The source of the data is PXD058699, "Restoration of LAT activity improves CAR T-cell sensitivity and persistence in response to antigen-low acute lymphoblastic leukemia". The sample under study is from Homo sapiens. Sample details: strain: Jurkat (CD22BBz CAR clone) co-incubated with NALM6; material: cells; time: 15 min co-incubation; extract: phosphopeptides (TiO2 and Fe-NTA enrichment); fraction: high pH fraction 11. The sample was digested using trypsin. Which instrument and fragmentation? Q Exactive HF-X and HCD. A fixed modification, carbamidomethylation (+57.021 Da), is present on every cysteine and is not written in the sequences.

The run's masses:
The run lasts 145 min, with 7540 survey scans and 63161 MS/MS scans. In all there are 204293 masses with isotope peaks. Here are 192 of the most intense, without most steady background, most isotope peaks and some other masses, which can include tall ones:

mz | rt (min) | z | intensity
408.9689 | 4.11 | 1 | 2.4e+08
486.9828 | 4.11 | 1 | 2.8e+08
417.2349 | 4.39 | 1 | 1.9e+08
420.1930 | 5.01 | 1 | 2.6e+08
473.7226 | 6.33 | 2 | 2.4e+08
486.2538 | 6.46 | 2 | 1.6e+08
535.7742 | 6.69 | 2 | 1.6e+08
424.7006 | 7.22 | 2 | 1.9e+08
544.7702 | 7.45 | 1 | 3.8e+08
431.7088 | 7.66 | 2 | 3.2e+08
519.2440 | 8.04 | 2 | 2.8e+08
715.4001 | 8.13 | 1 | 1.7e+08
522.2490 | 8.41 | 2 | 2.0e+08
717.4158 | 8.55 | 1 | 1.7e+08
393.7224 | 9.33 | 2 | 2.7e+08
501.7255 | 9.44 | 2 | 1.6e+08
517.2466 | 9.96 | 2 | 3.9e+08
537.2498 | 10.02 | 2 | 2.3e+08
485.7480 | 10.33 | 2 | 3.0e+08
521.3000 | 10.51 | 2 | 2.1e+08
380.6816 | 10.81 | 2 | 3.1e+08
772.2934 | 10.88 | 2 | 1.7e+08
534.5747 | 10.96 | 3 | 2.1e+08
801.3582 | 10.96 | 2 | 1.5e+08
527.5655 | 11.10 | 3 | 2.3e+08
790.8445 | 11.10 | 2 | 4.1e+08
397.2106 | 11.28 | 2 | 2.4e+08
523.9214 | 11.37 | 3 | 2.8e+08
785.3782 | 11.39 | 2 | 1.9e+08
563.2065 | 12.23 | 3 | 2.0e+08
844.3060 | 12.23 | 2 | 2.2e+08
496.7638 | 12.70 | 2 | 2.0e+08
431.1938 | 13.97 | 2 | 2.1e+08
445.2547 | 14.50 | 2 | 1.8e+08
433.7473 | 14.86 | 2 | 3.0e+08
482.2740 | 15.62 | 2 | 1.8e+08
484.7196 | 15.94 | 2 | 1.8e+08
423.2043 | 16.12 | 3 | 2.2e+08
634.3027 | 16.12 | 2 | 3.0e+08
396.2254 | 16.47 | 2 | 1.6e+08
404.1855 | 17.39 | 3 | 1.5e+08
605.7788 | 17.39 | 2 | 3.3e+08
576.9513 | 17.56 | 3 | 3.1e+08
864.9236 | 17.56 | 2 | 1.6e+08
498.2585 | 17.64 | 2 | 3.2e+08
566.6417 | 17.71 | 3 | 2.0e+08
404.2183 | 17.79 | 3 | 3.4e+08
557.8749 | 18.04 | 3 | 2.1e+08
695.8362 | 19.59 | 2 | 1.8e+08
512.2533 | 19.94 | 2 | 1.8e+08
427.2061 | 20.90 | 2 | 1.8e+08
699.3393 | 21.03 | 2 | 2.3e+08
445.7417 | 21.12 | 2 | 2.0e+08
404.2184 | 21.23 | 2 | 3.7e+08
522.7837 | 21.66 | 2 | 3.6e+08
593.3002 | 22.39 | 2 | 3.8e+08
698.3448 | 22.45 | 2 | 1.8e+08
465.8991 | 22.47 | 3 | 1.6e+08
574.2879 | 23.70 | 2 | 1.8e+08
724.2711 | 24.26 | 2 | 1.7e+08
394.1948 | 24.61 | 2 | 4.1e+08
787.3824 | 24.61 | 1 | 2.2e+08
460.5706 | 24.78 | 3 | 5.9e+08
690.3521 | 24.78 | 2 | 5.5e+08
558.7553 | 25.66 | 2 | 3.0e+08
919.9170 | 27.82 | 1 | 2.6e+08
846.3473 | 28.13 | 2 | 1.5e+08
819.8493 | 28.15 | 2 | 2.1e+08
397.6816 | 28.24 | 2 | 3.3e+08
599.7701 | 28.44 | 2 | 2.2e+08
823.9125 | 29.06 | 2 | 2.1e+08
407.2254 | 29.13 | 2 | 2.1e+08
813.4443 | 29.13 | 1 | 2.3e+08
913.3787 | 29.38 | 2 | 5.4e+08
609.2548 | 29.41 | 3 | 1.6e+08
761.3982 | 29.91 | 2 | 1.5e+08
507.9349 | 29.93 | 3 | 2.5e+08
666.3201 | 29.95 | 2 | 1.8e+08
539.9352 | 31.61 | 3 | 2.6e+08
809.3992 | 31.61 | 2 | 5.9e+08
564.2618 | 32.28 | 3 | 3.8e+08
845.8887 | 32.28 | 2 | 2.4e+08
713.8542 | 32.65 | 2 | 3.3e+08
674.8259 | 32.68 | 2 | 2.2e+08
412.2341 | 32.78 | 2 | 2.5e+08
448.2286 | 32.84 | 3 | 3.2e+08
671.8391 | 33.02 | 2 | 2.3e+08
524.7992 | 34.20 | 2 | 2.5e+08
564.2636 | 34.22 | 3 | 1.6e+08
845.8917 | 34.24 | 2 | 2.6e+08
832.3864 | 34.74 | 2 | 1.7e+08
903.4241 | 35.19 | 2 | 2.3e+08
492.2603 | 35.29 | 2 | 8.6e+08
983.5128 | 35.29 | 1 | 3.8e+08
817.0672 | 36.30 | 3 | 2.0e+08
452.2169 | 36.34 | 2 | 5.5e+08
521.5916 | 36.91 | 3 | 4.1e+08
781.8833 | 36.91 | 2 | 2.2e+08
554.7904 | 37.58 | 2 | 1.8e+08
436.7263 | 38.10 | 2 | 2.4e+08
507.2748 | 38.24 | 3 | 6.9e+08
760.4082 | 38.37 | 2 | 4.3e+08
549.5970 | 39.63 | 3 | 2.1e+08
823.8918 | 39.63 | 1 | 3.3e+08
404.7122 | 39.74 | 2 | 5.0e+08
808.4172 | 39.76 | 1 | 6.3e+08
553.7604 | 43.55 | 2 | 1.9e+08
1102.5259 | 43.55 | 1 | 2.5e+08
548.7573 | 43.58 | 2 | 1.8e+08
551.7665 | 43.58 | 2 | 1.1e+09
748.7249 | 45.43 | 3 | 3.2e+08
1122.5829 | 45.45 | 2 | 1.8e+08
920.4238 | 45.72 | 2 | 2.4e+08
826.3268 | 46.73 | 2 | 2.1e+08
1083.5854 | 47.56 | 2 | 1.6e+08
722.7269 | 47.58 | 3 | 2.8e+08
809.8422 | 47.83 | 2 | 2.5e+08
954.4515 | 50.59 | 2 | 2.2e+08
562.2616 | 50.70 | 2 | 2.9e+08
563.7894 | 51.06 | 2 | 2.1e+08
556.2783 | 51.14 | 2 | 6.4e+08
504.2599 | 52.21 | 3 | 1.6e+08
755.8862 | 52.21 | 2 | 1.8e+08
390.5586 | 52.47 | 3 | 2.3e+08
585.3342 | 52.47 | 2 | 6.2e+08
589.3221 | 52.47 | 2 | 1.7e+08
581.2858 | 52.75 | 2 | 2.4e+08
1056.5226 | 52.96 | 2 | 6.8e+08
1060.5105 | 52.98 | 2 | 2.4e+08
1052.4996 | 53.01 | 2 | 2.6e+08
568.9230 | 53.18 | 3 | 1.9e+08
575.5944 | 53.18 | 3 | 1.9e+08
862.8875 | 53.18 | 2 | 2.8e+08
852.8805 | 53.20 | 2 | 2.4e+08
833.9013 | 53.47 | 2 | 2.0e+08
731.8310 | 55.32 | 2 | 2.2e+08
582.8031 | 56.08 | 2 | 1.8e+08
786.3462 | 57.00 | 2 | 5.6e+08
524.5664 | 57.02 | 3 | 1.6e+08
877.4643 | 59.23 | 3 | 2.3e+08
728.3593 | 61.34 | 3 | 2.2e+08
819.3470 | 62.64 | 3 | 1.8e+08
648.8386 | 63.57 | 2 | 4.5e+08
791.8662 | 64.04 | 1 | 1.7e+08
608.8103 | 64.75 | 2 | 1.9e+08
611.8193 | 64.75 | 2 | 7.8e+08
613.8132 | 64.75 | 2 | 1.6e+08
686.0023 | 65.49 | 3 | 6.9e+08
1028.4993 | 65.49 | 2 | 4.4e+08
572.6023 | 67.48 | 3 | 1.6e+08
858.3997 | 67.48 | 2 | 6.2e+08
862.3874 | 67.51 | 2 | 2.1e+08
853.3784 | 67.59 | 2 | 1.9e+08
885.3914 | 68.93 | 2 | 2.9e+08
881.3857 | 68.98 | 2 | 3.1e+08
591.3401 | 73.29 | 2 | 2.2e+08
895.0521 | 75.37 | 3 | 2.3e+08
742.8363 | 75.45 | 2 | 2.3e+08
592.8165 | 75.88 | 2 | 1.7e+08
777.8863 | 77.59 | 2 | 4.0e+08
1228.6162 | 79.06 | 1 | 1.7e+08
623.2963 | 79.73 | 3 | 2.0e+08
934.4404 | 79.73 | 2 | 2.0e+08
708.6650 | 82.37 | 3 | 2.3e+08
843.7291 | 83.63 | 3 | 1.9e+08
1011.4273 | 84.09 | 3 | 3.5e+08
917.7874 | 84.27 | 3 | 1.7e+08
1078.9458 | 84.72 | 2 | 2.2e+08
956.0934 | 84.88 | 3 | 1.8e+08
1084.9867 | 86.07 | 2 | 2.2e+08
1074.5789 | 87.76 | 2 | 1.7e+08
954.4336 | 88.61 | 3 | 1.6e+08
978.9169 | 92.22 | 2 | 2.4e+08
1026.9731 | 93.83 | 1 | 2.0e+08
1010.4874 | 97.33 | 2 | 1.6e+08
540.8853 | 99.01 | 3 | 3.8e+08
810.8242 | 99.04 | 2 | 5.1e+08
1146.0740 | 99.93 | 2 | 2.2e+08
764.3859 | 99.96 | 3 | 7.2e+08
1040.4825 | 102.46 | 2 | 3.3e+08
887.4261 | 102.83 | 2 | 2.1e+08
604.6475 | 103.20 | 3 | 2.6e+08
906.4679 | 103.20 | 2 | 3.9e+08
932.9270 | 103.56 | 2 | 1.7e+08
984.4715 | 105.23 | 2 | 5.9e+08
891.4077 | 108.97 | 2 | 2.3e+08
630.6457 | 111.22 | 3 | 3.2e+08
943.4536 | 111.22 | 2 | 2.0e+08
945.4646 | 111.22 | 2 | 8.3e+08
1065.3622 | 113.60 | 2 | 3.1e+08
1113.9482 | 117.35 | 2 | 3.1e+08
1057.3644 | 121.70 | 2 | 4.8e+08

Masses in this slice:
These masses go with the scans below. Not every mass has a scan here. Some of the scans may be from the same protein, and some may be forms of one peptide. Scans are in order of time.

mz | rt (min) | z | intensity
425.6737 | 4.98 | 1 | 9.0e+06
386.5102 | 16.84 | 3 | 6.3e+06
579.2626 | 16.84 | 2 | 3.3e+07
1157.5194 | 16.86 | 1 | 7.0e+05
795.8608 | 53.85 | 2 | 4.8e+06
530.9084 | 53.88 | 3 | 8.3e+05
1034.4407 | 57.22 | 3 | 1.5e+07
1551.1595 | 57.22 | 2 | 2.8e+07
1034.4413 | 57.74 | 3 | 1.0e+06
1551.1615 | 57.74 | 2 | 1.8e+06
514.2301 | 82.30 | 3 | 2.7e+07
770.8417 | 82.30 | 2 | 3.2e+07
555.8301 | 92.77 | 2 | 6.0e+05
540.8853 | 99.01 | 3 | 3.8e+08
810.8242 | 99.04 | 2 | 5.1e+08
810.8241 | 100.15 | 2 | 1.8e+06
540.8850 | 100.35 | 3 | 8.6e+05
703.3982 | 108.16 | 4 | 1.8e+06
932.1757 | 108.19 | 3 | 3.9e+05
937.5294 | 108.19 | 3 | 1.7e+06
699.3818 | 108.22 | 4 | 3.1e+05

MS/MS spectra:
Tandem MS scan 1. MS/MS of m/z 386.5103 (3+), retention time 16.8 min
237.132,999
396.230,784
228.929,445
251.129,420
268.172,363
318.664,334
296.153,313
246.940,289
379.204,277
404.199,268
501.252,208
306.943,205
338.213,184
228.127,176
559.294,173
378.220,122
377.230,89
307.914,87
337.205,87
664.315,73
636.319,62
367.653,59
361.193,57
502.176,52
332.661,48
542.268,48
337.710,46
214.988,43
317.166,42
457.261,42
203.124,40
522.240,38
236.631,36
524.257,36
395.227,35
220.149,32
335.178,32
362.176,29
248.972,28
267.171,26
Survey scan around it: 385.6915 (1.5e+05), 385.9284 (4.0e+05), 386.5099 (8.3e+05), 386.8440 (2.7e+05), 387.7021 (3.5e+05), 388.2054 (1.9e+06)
Call: GR(+6.02)DS(+79.97)PYQSR(+6.02), probability 99%
Protein: Serine/arginine-rich splicing factor 9 (SRSF9, Q13242)
Annotation:
237.132,999 <?>
396.230,784 <y3>
228.929,445 <?>
251.129,420 <b5-H3PO4++>
268.172,363 <y2>
318.664,334 <?>
296.153,313 <?>
246.940,289 <?>
379.204,277 <y3-NH3>
404.199,268 <b4-H3PO4>
501.252,208 <b5-H3PO4>
306.943,205 <?>
338.213,184 <?>
228.127,176 <?>
559.294,173 <y4>
378.220,122 <y3-H2O>
377.230,89 <?>
307.914,87 <?>
337.205,87 <?>
664.315,73 <b6-H3PO4>
636.319,62 <?>
367.653,59 <?>
361.193,57 <?>
502.176,52 <b4>
332.661,48 <b6-H3PO4++>
542.268,48 <y4-NH3>
337.710,46 <?>
214.988,43 <?>
317.166,42 <b3-H2O>
457.261,42 <?>
203.124,40 <b2-NH3>
522.240,38 <?>
236.631,36 <?>
524.257,36 <?>
395.227,35 <?>
220.149,32 <b2>
335.178,32 <b3>
362.176,29 <?>
248.972,28 <?>
267.171,26 <?>

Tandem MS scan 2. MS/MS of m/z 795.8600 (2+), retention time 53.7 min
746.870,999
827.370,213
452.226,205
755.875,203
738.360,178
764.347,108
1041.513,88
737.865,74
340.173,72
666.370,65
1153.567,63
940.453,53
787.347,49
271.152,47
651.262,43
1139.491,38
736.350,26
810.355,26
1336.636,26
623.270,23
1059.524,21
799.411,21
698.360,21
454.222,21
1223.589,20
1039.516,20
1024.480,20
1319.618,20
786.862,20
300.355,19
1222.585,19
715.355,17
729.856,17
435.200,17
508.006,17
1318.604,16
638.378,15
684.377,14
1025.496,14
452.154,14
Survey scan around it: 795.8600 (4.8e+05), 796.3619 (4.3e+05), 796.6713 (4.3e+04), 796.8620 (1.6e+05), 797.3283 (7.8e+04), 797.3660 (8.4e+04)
Call: RNS(+79.97)NVIPYDYNR, probability 99%
Protein: Receptor-type tyrosine-protein phosphatase C (PTPRC, P08575)
Annotation:
746.870,999 <precursor-H3PO4++>
827.370,213 <y6>
452.226,205 <y3>
755.875,203 <?>
738.360,178 <?>
764.347,108 <b6>
1041.513,88 <b9-H3PO4>
737.865,74 <?>
340.173,72 <b3-H3PO4>
666.370,65 <b6-H3PO4>
1153.567,63 <y9>
940.453,53 <y7>
787.347,49 <precursor-NH3++>
271.152,47 <b2>
651.262,43 <b5>
1139.491,38 <b9>
736.350,26 <a6>
810.355,26 <?>
1336.636,26 <y11-H3PO4>
623.270,23 <a5>
1059.524,21 <?>
799.411,21 <?>
698.360,21 <?>
454.222,21 <?>
1223.589,20 <y10-H3PO4 M+1>
1039.516,20 <y8>
1024.480,20 <?>
1319.618,20 <?>
786.862,20 <?>
300.355,19 <?>
1222.585,19 <y10-H3PO4>
715.355,17 <?>
729.856,17 <?>
435.200,17 <y3-NH3>
508.006,17 <?>
1318.604,16 <?>
638.378,15 <?>
684.377,14 <?>
1025.496,14 <?>
452.154,14 <?>

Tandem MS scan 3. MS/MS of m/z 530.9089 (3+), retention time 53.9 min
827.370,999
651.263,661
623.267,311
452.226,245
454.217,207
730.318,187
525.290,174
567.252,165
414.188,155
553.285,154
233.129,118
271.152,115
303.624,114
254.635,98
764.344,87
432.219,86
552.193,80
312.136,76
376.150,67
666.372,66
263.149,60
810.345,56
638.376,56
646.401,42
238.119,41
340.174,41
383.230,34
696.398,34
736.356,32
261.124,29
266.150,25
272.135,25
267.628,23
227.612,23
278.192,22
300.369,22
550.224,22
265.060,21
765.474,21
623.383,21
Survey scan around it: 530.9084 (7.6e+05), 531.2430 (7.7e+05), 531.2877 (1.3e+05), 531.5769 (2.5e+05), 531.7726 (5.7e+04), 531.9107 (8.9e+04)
Same neutral mass as scan 2, at another charge and at about the same time. Recurring here: that scan's b2, b5, b6, y3 and y6.
Call: RNS(+79.97)NVIPYDYNR, probability 99%
Protein: Receptor-type tyrosine-protein phosphatase C (PTPRC, P08575)
Annotation:
827.370,999 <y6>
651.263,661 <b5>
623.267,311 <a5>
452.226,245 <y3>
454.217,207 <b4-H3PO4>
730.318,187 <y5>
525.290,174 <?>
567.252,165 <y4>
414.188,155 <y6++>
553.285,154 <b5-H3PO4>
233.129,118 <int(PY-CO)>
271.152,115 <b2>
303.624,114 <?>
254.635,98 <?>
764.344,87 <b6>
432.219,86 <?>
552.193,80 <b4>
312.136,76 <?>
376.150,67 <int(PYD)>
666.372,66 <b6-H3PO4>
263.149,60 <?>
810.345,56 <y6-NH3>
638.376,56 <?>
646.401,42 <?>
238.119,41 <?>
340.174,41 <b3-H3PO4>
383.230,34 <?>
696.398,34 <?>
736.356,32 <a6>
261.124,29 <int(PY)>
266.150,25 <?>
272.135,25 <y2-NH3>
267.628,23 <?>
227.612,23 <b4-H3PO4++>
278.192,22 <?>
300.369,22 <?>
550.224,22 <y4-NH3>
265.060,21 <?>
765.474,21 <?>
623.383,21 <?>

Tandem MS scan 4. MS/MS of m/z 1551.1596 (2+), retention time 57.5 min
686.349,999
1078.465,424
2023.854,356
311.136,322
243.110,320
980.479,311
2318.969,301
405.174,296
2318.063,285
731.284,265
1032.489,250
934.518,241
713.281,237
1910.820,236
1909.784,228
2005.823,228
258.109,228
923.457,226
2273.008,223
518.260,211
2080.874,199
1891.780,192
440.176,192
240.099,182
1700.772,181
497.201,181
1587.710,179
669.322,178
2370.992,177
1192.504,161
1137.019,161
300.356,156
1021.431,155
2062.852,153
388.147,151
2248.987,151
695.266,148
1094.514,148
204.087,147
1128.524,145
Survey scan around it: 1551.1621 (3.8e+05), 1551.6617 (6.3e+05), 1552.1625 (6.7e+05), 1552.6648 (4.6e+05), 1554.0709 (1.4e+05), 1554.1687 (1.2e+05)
Call: EQAEGSEPTSGTEGPEHSVNGPAS(+79.97)PALNQGS, probability 90%
Protein: Receptor-type tyrosine-protein phosphatase C (PTPRC, P08575)
Annotation:
686.349,999 <y7>
1078.465,424 <y11>
2023.854,356 <b20>
311.136,322 <b3-H2O>
243.110,320 <int(NQ)>
980.479,311 <y11-H3PO4>
2318.969,301 <?>
405.174,296 <y4>
2318.063,285 <?>
731.284,265 <b7>
1032.489,250 <?>
934.518,241 <?>
713.281,237 <b7-H2O>
1910.820,236 <y19-NH3>
1909.784,228 <b19>
2005.823,228 <b20-H2O>
258.109,228 <b2>
923.457,226 <y10-H3PO4>
2273.008,223 <?>
518.260,211 <y5>
2080.874,199 <b21>
1891.780,192 <b19-H2O>
440.176,192 <b4-H2O>
240.099,182 <b2-H2O>
1700.772,181 <?>
497.201,181 <b5-H2O>
1587.710,179 <?>
669.322,178 <y7-NH3>
2370.992,177 <y24>
1192.504,161 <y12>
1137.019,161 <y24-H3PO4++>
300.356,156 <?>
1021.431,155 <y10>
2062.852,153 <b21-H2O>
388.147,151 <y4-NH3>
2248.987,151 <b23>
695.266,148 <?>
1094.514,148 <y12-H3PO4>
204.087,147 <?>
1128.524,145 <?>

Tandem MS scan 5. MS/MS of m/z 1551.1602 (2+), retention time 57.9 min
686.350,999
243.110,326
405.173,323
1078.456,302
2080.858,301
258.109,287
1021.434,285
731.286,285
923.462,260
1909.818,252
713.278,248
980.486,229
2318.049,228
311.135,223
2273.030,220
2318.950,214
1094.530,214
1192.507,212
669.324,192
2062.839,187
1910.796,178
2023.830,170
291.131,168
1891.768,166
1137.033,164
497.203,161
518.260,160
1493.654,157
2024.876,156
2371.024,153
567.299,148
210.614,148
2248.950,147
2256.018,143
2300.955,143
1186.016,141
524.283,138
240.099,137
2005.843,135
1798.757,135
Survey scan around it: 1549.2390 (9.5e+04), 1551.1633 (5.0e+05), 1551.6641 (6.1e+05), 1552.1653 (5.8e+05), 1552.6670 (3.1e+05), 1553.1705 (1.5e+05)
Same precursor as scan 4 and at about the same time. The peaks in common include that scan's b23, y4, y5, y7, y10, y11, y12 and y24.
Call: EQAEGSEPTSGTEGPEHSVNGPAS(+79.97)PALNQGS, probability 90%
Protein: Receptor-type tyrosine-protein phosphatase C (PTPRC, P08575)
Annotation:
686.350,999 <y7>
243.110,326 <int(NQ)>
405.173,323 <y4>
1078.456,302 <y11>
2080.858,301 <b21>
258.109,287 <b2>
1021.434,285 <y10>
731.286,285 <b7>
923.462,260 <y10-H3PO4>
1909.818,252 <b19>
713.278,248 <b7-H2O>
980.486,229 <y11-H3PO4>
2318.049,228 <?>
311.135,223 <b3-H2O>
2273.030,220 <y24-H3PO4>
2318.950,214 <?>
1094.530,214 <y12-H3PO4>
1192.507,212 <y12>
669.324,192 <y7-NH3>
2062.839,187 <b21-H2O>
1910.796,178 <y19-NH3>
2023.830,170 <b20>
291.131,168 <y3>
1891.768,166 <b19-H2O>
1137.033,164 <y24-H3PO4++>
497.203,161 <b5-H2O>
518.260,160 <y5>
1493.654,157 <?>
2024.876,156 <?>
2371.024,153 <y24>
567.299,148 <?>
210.614,148 <?>
2248.950,147 <b23>
2256.018,143 <?>
2300.955,143 <?>
1186.016,141 <y24++>
524.283,138 <int(PALNQ)>
240.099,137 <b2-H2O>
2005.843,135 <b20-H2O>
1798.757,135 <y18>

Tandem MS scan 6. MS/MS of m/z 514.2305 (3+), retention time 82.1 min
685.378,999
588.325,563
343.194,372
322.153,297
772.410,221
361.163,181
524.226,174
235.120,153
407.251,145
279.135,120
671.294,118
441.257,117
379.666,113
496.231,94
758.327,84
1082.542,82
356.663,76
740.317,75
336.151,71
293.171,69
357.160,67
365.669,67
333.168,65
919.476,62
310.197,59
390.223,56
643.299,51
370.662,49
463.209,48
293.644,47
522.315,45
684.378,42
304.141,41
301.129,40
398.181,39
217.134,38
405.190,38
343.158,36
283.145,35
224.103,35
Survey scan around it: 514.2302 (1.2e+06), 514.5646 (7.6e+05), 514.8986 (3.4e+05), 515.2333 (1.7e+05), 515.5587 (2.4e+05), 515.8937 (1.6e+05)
Call: GS(+79.97)PHYFSPFR(+6.02)PY, probability 99%
Protein: Serine/arginine-rich splicing factor 9 (SRSF9, Q13242)
Annotation:
685.378,999 <y5>
588.325,563 <y4>
343.194,372 <y5++>
322.153,297 <?>
772.410,221 <y6>
361.163,181 <b4-H3PO4>
524.226,174 <b5-H3PO4>
235.120,153 <int(PH)>
407.251,145 <int(PFR(+6.02))>
279.135,120 <y2>
671.294,118 <b6-H3PO4>
441.257,117 <y3>
379.666,113 <b7-H3PO4++>
496.231,94 <?>
758.327,84 <b7-H3PO4>
1082.542,82 <y8>
356.663,76 <?>
740.317,75 <?>
336.151,71 <b6-H3PO4++>
293.171,69 <?>
357.160,67 <?>
365.669,67 <?>
333.168,65 <?>
919.476,62 <y7>
310.197,59 <int(FR(+6.02))>
390.223,56 <?>
643.299,51 <?>
370.662,49 <?>
463.209,48 <?>
293.644,47 <?>
522.315,45 <?>
684.378,42 <?>
304.141,41 <?>
301.129,40 <int(HY)>
398.181,39 <int(PHY)>
217.134,38 <?>
405.190,38 <?>
343.158,36 <?>
283.145,35 <?>
224.103,35 <b3-H3PO4>

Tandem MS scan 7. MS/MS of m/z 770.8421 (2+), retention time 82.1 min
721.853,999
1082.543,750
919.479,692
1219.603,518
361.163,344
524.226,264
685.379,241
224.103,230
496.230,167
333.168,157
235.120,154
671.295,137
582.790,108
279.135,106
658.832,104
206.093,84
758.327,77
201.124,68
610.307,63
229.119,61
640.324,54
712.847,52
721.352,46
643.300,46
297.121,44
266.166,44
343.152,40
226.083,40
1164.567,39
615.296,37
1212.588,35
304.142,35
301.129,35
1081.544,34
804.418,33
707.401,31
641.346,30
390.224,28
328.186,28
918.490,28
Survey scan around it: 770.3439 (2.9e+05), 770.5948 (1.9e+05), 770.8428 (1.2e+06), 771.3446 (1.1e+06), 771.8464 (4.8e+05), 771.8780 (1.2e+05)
The same neutral mass as scan 6, at another charge and at about the same time. Recurring here: scan 6's y2, y5, y7 and y8.
Call: GS(+79.97)PHYFSPFR(+6.02)PY, probability 99%
Protein: Serine/arginine-rich splicing factor 9 (SRSF9, Q13242)
Annotation:
721.853,999 <precursor-H3PO4++>
1082.543,750 <y8>
919.479,692 <y7>
1219.603,518 <y9>
361.163,344 <b4-H3PO4>
524.226,264 <b5-H3PO4>
685.379,241 <y5>
224.103,230 <b3-H3PO4>
496.230,167 <?>
333.168,157 <?>
235.120,154 <int(PH)>
671.295,137 <b6-H3PO4>
582.790,108 <b10-H3PO4++>
279.135,106 <y2>
658.832,104 <y10++>
206.093,84 <?>
758.327,77 <b7-H3PO4>
201.124,68 <?>
610.307,63 <y9++>
229.119,61 <?>
640.324,54 <?>
712.847,52 <?>
721.352,46 <?>
643.300,46 <?>
297.121,44 <?>
266.166,44 <?>
343.152,40 <?>
226.083,40 <?>
1164.567,39 <b10-H3PO4>
615.296,37 <?>
1212.588,35 <?>
304.142,35 <?>
301.129,35 <int(HY)>
1081.544,34 <?>
804.418,33 <?>
707.401,31 <?>
641.346,30 <?>
390.224,28 <?>
328.186,28 <?>
918.490,28 <?>

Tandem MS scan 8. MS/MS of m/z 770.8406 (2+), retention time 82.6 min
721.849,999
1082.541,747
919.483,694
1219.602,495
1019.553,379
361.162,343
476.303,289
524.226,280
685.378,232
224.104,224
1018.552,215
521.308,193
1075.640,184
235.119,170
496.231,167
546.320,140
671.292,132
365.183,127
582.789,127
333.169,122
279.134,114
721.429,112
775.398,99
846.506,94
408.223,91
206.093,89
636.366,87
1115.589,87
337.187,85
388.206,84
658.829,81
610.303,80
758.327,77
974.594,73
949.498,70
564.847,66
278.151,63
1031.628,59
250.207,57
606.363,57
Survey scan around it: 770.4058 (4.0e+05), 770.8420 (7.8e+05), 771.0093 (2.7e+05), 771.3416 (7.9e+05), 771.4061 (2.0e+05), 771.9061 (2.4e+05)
The same precursor as scan 7 and at about the same time. Shared peaks include that scan's y2, y5, y7, y8, y9, y9++ and y10++.
Call: GS(+79.97)PHYFSPFR(+6.02)PY, probability 99%
Protein: Serine/arginine-rich splicing factor 9 (SRSF9, Q13242)
Annotation:
721.849,999 <precursor-H3PO4++>
1082.541,747 <y8>
919.483,694 <y7>
1219.602,495 <y9>
1019.553,379 <?>
361.162,343 <b4-H3PO4>
476.303,289 <?>
524.226,280 <b5-H3PO4>
685.378,232 <y5>
224.104,224 <b3-H3PO4>
1018.552,215 <?>
521.308,193 <?>
1075.640,184 <?>
235.119,170 <int(PH)>
496.231,167 <?>
546.320,140 <?>
671.292,132 <b6-H3PO4>
365.183,127 <?>
582.789,127 <b10-H3PO4++>
333.169,122 <?>
279.134,114 <y2>
721.429,112 <?>
775.398,99 <?>
846.506,94 <?>
408.223,91 <?>
206.093,89 <?>
636.366,87 <?>
1115.589,87 <?>
337.187,85 <?>
388.206,84 <?>
658.829,81 <y10++>
610.303,80 <y9++>
758.327,77 <b7-H3PO4>
974.594,73 <?>
949.498,70 <?>
564.847,66 <?>
278.151,63 <?>
1031.628,59 <?>
250.207,57 <?>
606.363,57 <?>

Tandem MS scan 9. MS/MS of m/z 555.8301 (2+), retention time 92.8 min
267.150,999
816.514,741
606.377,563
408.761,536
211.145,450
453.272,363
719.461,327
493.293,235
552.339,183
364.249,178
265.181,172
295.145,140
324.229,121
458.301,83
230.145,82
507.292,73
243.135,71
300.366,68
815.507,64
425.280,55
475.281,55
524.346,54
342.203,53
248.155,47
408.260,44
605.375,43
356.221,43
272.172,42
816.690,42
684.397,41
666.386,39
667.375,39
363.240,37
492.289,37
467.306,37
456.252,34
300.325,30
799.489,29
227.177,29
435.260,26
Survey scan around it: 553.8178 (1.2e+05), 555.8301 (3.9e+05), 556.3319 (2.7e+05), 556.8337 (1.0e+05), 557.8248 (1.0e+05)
Call: FFPLIEVNK(+4.03), probability 99%
Protein: Replication protein A 70 kDa DNA-binding subunit (RPA1, P27694)
Annotation:
267.150,999 <a2>
816.514,741 <y7>
606.377,563 <y5>
408.761,536 <y7++>
211.145,450 <int(PL)>
453.272,363 <int(PLIE)>
719.461,327 <y6>
493.293,235 <y4>
552.339,183 <int(PLIEV)>
364.249,178 <y3>
265.181,172 <y2>
295.145,140 <b2>
324.229,121 <int(PLI)>
458.301,83 <?>
230.145,82 <?>
507.292,73 <?>
243.135,71 <int(IE)>
300.366,68 <?>
815.507,64 <?>
425.280,55 <?>
475.281,55 <y4-H2O>
524.346,54 <?>
342.203,53 <int(IEV)>
248.155,47 <y2-NH3>
408.260,44 <?>
605.375,43 <?>
356.221,43 <int(LIE)>
272.172,42 <?>
816.690,42 <?>
684.397,41 <?>
666.386,39 <int(PLIEVN)>
667.375,39 <?>
363.240,37 <?>
492.289,37 <?>
467.306,37 <?>
456.252,34 <?>
300.325,30 <?>
799.489,29 <y7-NH3>
227.177,29 <int(LI)>
435.260,26 <?>

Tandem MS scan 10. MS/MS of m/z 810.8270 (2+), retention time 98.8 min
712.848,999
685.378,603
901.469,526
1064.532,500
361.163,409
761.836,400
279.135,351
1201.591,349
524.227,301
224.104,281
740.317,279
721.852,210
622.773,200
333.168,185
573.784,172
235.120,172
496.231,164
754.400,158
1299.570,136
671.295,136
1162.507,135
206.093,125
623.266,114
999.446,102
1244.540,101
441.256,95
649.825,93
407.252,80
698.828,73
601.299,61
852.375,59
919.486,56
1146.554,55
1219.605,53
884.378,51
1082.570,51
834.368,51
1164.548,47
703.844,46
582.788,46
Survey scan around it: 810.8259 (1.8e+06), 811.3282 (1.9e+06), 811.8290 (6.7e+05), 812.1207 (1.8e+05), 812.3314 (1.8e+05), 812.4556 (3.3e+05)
Against scan 6, the neutral mass is about 79.97 Da heavier. Shared peaks include that scan's y2, y3 and y5. Moved by the same mass: that scan's y6 to 852.375, y7 to 999.446, y8 to 1162.507.
Call: GS(+79.97)PHYFS(+79.97)PFR(+6.02)PY, probability 99%
Protein: Serine/arginine-rich splicing factor 9 (SRSF9, Q13242)
Annotation:
712.848,999 <?>
685.378,603 <y5>
901.469,526 <y7-H3PO4>
1064.532,500 <y8-H3PO4>
361.163,409 <b4-H3PO4>
761.836,400 <precursor-H3PO4++>
279.135,351 <y2>
1201.591,349 <y9-H3PO4>
524.227,301 <b5-H3PO4>
224.104,281 <b3-H3PO4>
740.317,279 <?>
721.852,210 <?>
622.773,200 <b10-H3PO4++>
333.168,185 <?>
573.784,172 <?>
235.120,172 <int(PH)>
496.231,164 <?>
754.400,158 <y6-H3PO4>
1299.570,136 <y9>
671.295,136 <b6-H3PO4>
1162.507,135 <y8>
206.093,125 <?>
623.266,114 <?>
999.446,102 <y7>
1244.540,101 <b10-H3PO4>
441.256,95 <y3>
649.825,93 <y10-H3PO4++>
407.252,80 <int(PFR(+6.02))>
698.828,73 <?>
601.299,61 <y9-H3PO4++>
852.375,59 <y6>
919.486,56 <?>
1146.554,55 <?>
1219.605,53 <?>
884.378,51 <?>
1082.570,51 <?>
834.368,51 <y6-H2O>
1164.548,47 <?>
703.844,46 <?>
582.788,46 <?>

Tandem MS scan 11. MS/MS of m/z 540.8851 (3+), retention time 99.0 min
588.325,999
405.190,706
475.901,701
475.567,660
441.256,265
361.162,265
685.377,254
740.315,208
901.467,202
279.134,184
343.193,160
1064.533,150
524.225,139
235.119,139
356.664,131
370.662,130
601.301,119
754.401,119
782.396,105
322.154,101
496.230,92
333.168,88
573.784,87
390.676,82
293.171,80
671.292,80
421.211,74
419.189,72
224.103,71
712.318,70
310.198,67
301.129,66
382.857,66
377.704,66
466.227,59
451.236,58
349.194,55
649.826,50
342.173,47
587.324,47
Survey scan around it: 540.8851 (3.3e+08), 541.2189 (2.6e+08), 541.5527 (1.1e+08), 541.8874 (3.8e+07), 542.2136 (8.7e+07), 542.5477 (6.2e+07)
Same neutral mass as scan 10, at another charge and at about the same time. The peaks in common include scan 10's y2, y3 and y5.
Call: GS(+79.97)PHYFS(+79.97)PFR(+6.02)PY, probability 99%
Protein: Serine/arginine-rich splicing factor 9 (SRSF9, Q13242)
Annotation:
588.325,999 <y4>
405.190,706 <?>
475.901,701 <?>
475.567,660 <?>
441.256,265 <y3>
361.162,265 <b4-H3PO4>
685.377,254 <y5>
740.315,208 <?>
901.467,202 <y7-H3PO4>
279.134,184 <y2>
343.193,160 <y5++>
1064.533,150 <y8-H3PO4>
524.225,139 <b5-H3PO4>
235.119,139 <int(PH)>
356.664,131 <?>
370.662,130 <?>
601.301,119 <y9-H3PO4++>
754.401,119 <y6-H3PO4>
782.396,105 <?>
322.154,101 <?>
496.230,92 <?>
333.168,88 <?>
573.784,87 <?>
390.676,82 <?>
293.171,80 <?>
671.292,80 <b6-H3PO4>
421.211,74 <?>
419.189,72 <?>
224.103,71 <b3-H3PO4>
712.318,70 <?>
310.198,67 <int(FR(+6.02))>
301.129,66 <int(HY)>
382.857,66 <?>
377.704,66 <y6-H3PO4++>
466.227,59 <?>
451.236,58 <y7-H3PO4++>
349.194,55 <?>
649.826,50 <y10-H3PO4++>
342.173,47 <?>
587.324,47 <?>

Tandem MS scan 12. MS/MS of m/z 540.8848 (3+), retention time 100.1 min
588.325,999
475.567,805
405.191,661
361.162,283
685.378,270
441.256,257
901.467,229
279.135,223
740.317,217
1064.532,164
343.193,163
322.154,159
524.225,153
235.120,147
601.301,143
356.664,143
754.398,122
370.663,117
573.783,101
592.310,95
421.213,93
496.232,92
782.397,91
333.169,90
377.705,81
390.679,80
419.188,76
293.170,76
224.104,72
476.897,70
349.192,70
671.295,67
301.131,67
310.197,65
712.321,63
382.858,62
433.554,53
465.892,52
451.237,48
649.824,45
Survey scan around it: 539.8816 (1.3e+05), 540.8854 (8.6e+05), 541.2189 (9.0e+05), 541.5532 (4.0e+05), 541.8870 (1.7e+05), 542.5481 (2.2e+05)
The same precursor as scan 11. Shared peaks include that scan's y2, y3, y4, y5 and y5++.
Call: GS(+79.97)PHYFS(+79.97)PFR(+6.02)PY, probability 99%
Protein: Serine/arginine-rich splicing factor 9 (SRSF9, Q13242)
Annotation:
588.325,999 <y4>
475.567,805 <?>
405.191,661 <?>
361.162,283 <b4-H3PO4>
685.378,270 <y5>
441.256,257 <y3>
901.467,229 <y7-H3PO4>
279.135,223 <y2>
740.317,217 <?>
1064.532,164 <y8-H3PO4>
343.193,163 <y5++>
322.154,159 <?>
524.225,153 <b5-H3PO4>
235.120,147 <int(PH)>
601.301,143 <y9-H3PO4++>
356.664,143 <?>
754.398,122 <y6-H3PO4>
370.663,117 <?>
573.783,101 <?>
592.310,95 <?>
421.213,93 <?>
496.232,92 <?>
782.397,91 <?>
333.169,90 <?>
377.705,81 <y6-H3PO4++>
390.679,80 <?>
419.188,76 <?>
293.170,76 <?>
224.104,72 <b3-H3PO4>
476.897,70 <?>
349.192,70 <?>
671.295,67 <b6-H3PO4>
301.131,67 <int(HY)>
310.197,65 <int(FR(+6.02))>
712.321,63 <?>
382.858,62 <?>
433.554,53 <?>
465.892,52 <?>
451.237,48 <y7-H3PO4++>
649.824,45 <y10-H3PO4++>

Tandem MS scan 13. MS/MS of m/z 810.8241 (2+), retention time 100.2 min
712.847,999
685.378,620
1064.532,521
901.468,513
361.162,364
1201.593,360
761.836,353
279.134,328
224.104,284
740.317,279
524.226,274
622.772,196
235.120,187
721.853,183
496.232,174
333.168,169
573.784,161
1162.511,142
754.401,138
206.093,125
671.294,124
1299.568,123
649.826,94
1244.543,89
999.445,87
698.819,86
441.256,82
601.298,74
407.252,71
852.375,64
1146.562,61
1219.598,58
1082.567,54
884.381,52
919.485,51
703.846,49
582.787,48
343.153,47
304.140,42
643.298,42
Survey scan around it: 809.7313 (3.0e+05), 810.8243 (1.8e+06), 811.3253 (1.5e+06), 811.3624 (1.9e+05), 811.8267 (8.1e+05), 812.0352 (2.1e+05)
Same neutral mass as scan 11, at another charge. Recurring here: that scan's y2, y3 and y5.
Call: GS(+79.97)PHYFS(+79.97)PFR(+6.02)PY, probability 99%
Protein: Serine/arginine-rich splicing factor 9 (SRSF9, Q13242)
Annotation:
712.847,999 <?>
685.378,620 <y5>
1064.532,521 <y8-H3PO4>
901.468,513 <y7-H3PO4>
361.162,364 <b4-H3PO4>
1201.593,360 <y9-H3PO4>
761.836,353 <precursor-H3PO4++>
279.134,328 <y2>
224.104,284 <b3-H3PO4>
740.317,279 <?>
524.226,274 <b5-H3PO4>
622.772,196 <b10-H3PO4++>
235.120,187 <int(PH)>
721.853,183 <?>
496.232,174 <?>
333.168,169 <?>
573.784,161 <?>
1162.511,142 <y8>
754.401,138 <y6-H3PO4>
206.093,125 <?>
671.294,124 <b6-H3PO4>
1299.568,123 <y9>
649.826,94 <y10-H3PO4++>
1244.543,89 <b10-H3PO4>
999.445,87 <y7>
698.819,86 <y10++>
441.256,82 <y3>
601.298,74 <y9-H3PO4++>
407.252,71 <int(PFR(+6.02))>
852.375,64 <y6>
1146.562,61 <?>
1219.598,58 <?>
1082.567,54 <?>
884.381,52 <?>
919.485,51 <?>
703.846,49 <?>
582.787,48 <?>
343.153,47 <?>
304.140,42 <?>
643.298,42 <?>

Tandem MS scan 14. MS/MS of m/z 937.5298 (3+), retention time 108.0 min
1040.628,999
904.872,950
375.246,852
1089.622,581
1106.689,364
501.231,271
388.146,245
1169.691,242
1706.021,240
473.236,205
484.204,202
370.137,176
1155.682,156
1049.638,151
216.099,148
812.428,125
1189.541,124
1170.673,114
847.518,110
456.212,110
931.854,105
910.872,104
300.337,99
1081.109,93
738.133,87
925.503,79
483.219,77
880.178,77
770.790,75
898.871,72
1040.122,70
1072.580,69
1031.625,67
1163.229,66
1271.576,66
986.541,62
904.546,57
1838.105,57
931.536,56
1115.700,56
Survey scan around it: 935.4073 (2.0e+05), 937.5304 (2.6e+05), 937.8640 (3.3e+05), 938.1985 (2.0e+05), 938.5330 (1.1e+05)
Call: GDTNIK(+4.03)PILQVINIR(+6.02)PITTGNS(+79.97)PPR(+6.02), probability 55%
Protein: Replication protein A 70 kDa DNA-binding subunit (RPA1, P27694), if the peptide is right
Annotation:
1040.628,999 <b19-H2O++>
904.872,950 <precursor-H3PO4+++>
375.246,852 <y3>
1089.622,581 <y19++>
1106.689,364 <y20-H3PO4++>
501.231,271 <b5>
388.146,245 <b4>
1169.691,242 <b22-H3PO4++>
1706.021,240 <?>
473.236,205 <a5>
484.204,202 <b5-NH3>
370.137,176 <b4-H2O>
1155.682,156 <y20++>
1049.638,151 <b19++>
216.099,148 <int(TN)>
812.428,125 <?>
1189.541,124 <?>
1170.673,114 <?>
847.518,110 <?>
456.212,110 <?>
931.854,105 <precursor-NH3+++>
910.872,104 <?>
300.337,99 <?>
1081.109,93 <y19-NH3++>
738.133,87 <?>
925.503,79 <?>
483.219,77 <b5-H2O>
880.178,77 <y23+++>
770.790,75 <?>
898.871,72 <?>
1040.122,70 <?>
1072.580,69 <?>
1031.625,67 <?>
1163.229,66 <y21-H3PO4++>
1271.576,66 <?>
986.541,62 <?>
904.546,57 <?>
1838.105,57 <?>
931.536,56 <precursor-H2O+++>
1115.700,56 <?>

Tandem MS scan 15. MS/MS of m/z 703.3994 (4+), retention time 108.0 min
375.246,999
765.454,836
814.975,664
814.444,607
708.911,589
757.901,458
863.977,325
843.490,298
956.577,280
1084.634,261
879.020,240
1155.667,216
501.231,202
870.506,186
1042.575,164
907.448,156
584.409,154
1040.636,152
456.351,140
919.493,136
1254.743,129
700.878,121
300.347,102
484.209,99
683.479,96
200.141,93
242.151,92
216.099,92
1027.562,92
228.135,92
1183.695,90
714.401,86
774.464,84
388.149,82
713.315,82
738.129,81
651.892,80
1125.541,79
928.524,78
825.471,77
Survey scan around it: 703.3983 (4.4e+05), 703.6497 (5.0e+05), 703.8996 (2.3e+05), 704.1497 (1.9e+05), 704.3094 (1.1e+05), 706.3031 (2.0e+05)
Call: GDTNIK(+4.03)PILQVINIR(+6.02)PITTGNS(+79.97)PPR(+6.02), probability 85%
Protein: Replication protein A 70 kDa DNA-binding subunit (RPA1, P27694)
Annotation:
375.246,999 <y3>
765.454,836 <y14-H3PO4++>
814.975,664 <?>
814.444,607 <y14++>
708.911,589 <y13-H3PO4++>
757.901,458 <y13++>
863.977,325 <y15++>
843.490,298 <b8>
956.577,280 <b9>
1084.634,261 <b10>
879.020,240 <y16-H3PO4++>
1155.667,216 <y20++>
501.231,202 <b5>
870.506,186 <?>
1042.575,164 <?>
907.448,156 <?>
584.409,154 <?>
1040.636,152 <b19-H2O++>
456.351,140 <int(IK(+4.03)PI)>
919.493,136 <y16-NH3++>
1254.743,129 <?>
700.878,121 <y12++>
300.347,102 <?>
484.209,99 <b5-NH3>
683.479,96 <?>
200.141,93 <int(NI-CO)>
242.151,92 <int(LQ)>
216.099,92 <int(TN)>
1027.562,92 <y10-H3PO4>
228.135,92 <int(NI)>
1183.695,90 <b11>
714.401,86 <?>
774.464,84 <?>
388.149,82 <b4>
713.315,82 <y6>
738.129,81 <?>
651.892,80 <y12-H3PO4++>
1125.541,79 <y10>
928.524,78 <?>
825.471,77 <b8-H2O>

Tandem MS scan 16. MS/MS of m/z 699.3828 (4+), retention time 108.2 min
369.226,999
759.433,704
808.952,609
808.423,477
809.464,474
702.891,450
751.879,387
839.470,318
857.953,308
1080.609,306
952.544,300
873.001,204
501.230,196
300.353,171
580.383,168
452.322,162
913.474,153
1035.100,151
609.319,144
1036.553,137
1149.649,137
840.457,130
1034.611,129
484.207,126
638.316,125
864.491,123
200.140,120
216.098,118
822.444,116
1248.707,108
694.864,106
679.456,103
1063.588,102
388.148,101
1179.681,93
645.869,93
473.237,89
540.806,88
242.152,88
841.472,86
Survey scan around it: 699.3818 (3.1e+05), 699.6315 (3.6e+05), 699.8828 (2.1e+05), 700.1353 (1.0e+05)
Call: GDTNIKPILQVINIRPITTGNS(+79.97)PPR, probability 95%
Protein: Replication protein A 70 kDa DNA-binding subunit (RPA1, P27694)
Annotation:
369.226,999 <y3>
759.433,704 <y14-H3PO4++>
808.952,609 <?>
808.423,477 <y14++>
809.464,474 <?>
702.891,450 <y13-H3PO4++>
751.879,387 <y13++>
839.470,318 <b8>
857.953,308 <y15++>
1080.609,306 <b10>
952.544,300 <b9>
873.001,204 <y16-H3PO4++>
501.230,196 <b5>
300.353,171 <?>
580.383,168 <?>
452.322,162 <int(IKPI)>
913.474,153 <y16-NH3++>
1035.100,151 <?>
609.319,144 <y6-H3PO4>
1036.553,137 <?>
1149.649,137 <?>
840.457,130 <?>
1034.611,129 <y19-H3PO4++>
484.207,126 <b5-NH3>
638.316,125 <y11++>
864.491,123 <?>
200.140,120 <?>
216.098,118 <int(TN)>
822.444,116 <b8-NH3>
1248.707,108 <?>
694.864,106 <y12++>
679.456,103 <?>
1063.588,102 <b10-NH3>
388.148,101 <b4>
1179.681,93 <b11>
645.869,93 <y12-H3PO4++>
473.237,89 <a5>
540.806,88 <b10++>
242.152,88 <int(LQ)>
841.472,86 <?>

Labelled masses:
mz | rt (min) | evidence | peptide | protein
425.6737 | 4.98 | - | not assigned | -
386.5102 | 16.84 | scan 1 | GR(+6.02)DS(+79.97)PYQSR(+6.02) | SRSF9
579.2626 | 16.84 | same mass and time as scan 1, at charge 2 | GR(+6.02)DS(+79.97)PYQSR(+6.02) | SRSF9
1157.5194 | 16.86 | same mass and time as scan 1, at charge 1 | GR(+6.02)DS(+79.97)PYQSR(+6.02) | SRSF9
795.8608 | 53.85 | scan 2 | RNS(+79.97)NVIPYDYNR | PTPRC
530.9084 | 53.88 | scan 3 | RNS(+79.97)NVIPYDYNR | PTPRC
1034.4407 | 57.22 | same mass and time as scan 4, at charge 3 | EQAEGSEPTSGTEGPEHSVNGPAS(+79.97)PALNQGS | PTPRC
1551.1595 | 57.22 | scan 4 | EQAEGSEPTSGTEGPEHSVNGPAS(+79.97)PALNQGS | PTPRC
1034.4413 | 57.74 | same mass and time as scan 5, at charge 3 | EQAEGSEPTSGTEGPEHSVNGPAS(+79.97)PALNQGS | PTPRC
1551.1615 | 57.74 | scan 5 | EQAEGSEPTSGTEGPEHSVNGPAS(+79.97)PALNQGS | PTPRC
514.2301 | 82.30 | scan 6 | GS(+79.97)PHYFSPFR(+6.02)PY | SRSF9
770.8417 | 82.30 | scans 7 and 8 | GS(+79.97)PHYFSPFR(+6.02)PY | SRSF9
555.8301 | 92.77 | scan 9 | FFPLIEVNK(+4.03) | RPA1
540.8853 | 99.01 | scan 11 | GS(+79.97)PHYFS(+79.97)PFR(+6.02)PY | SRSF9
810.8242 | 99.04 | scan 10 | GS(+79.97)PHYFS(+79.97)PFR(+6.02)PY | SRSF9
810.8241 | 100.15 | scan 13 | GS(+79.97)PHYFS(+79.97)PFR(+6.02)PY | SRSF9
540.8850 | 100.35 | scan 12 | GS(+79.97)PHYFS(+79.97)PFR(+6.02)PY | SRSF9
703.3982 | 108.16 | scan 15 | GDTNIK(+4.03)PILQVINIR(+6.02)PITTGNS(+79.97)PPR(+6.02) | RPA1
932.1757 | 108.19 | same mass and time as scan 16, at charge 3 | GDTNIKPILQVINIRPITTGNS(+79.97)PPR | RPA1
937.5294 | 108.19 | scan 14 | GDTNIK(+4.03)PILQVINIR(+6.02)PITTGNS(+79.97)PPR(+6.02) (uncertain) | RPA1, if the peptide is right
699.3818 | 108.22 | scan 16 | GDTNIKPILQVINIRPITTGNS(+79.97)PPR | RPA1

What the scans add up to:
- Scans 1, 6, 7, 8, 10, 11, 12 and 13: 2 peptides of Serine/arginine-rich splicing factor 9 (SRSF9, Q13242). These scans cover residues 201-221 of its 221 residues.
- Scans 2, 3, 4 and 5: 2 peptides of Receptor-type tyrosine-protein phosphatase C (PTPRC, P08575). These scans cover residues 973-984 and 1276-1306 of its 1306 residues.
- Scans 9, 15 and 16: 2 peptides of Replication protein A 70 kDa DNA-binding subunit (RPA1, P27694). These scans cover residues 17-41 and 245-253 of its 616 residues. Scan 14 may belong here too.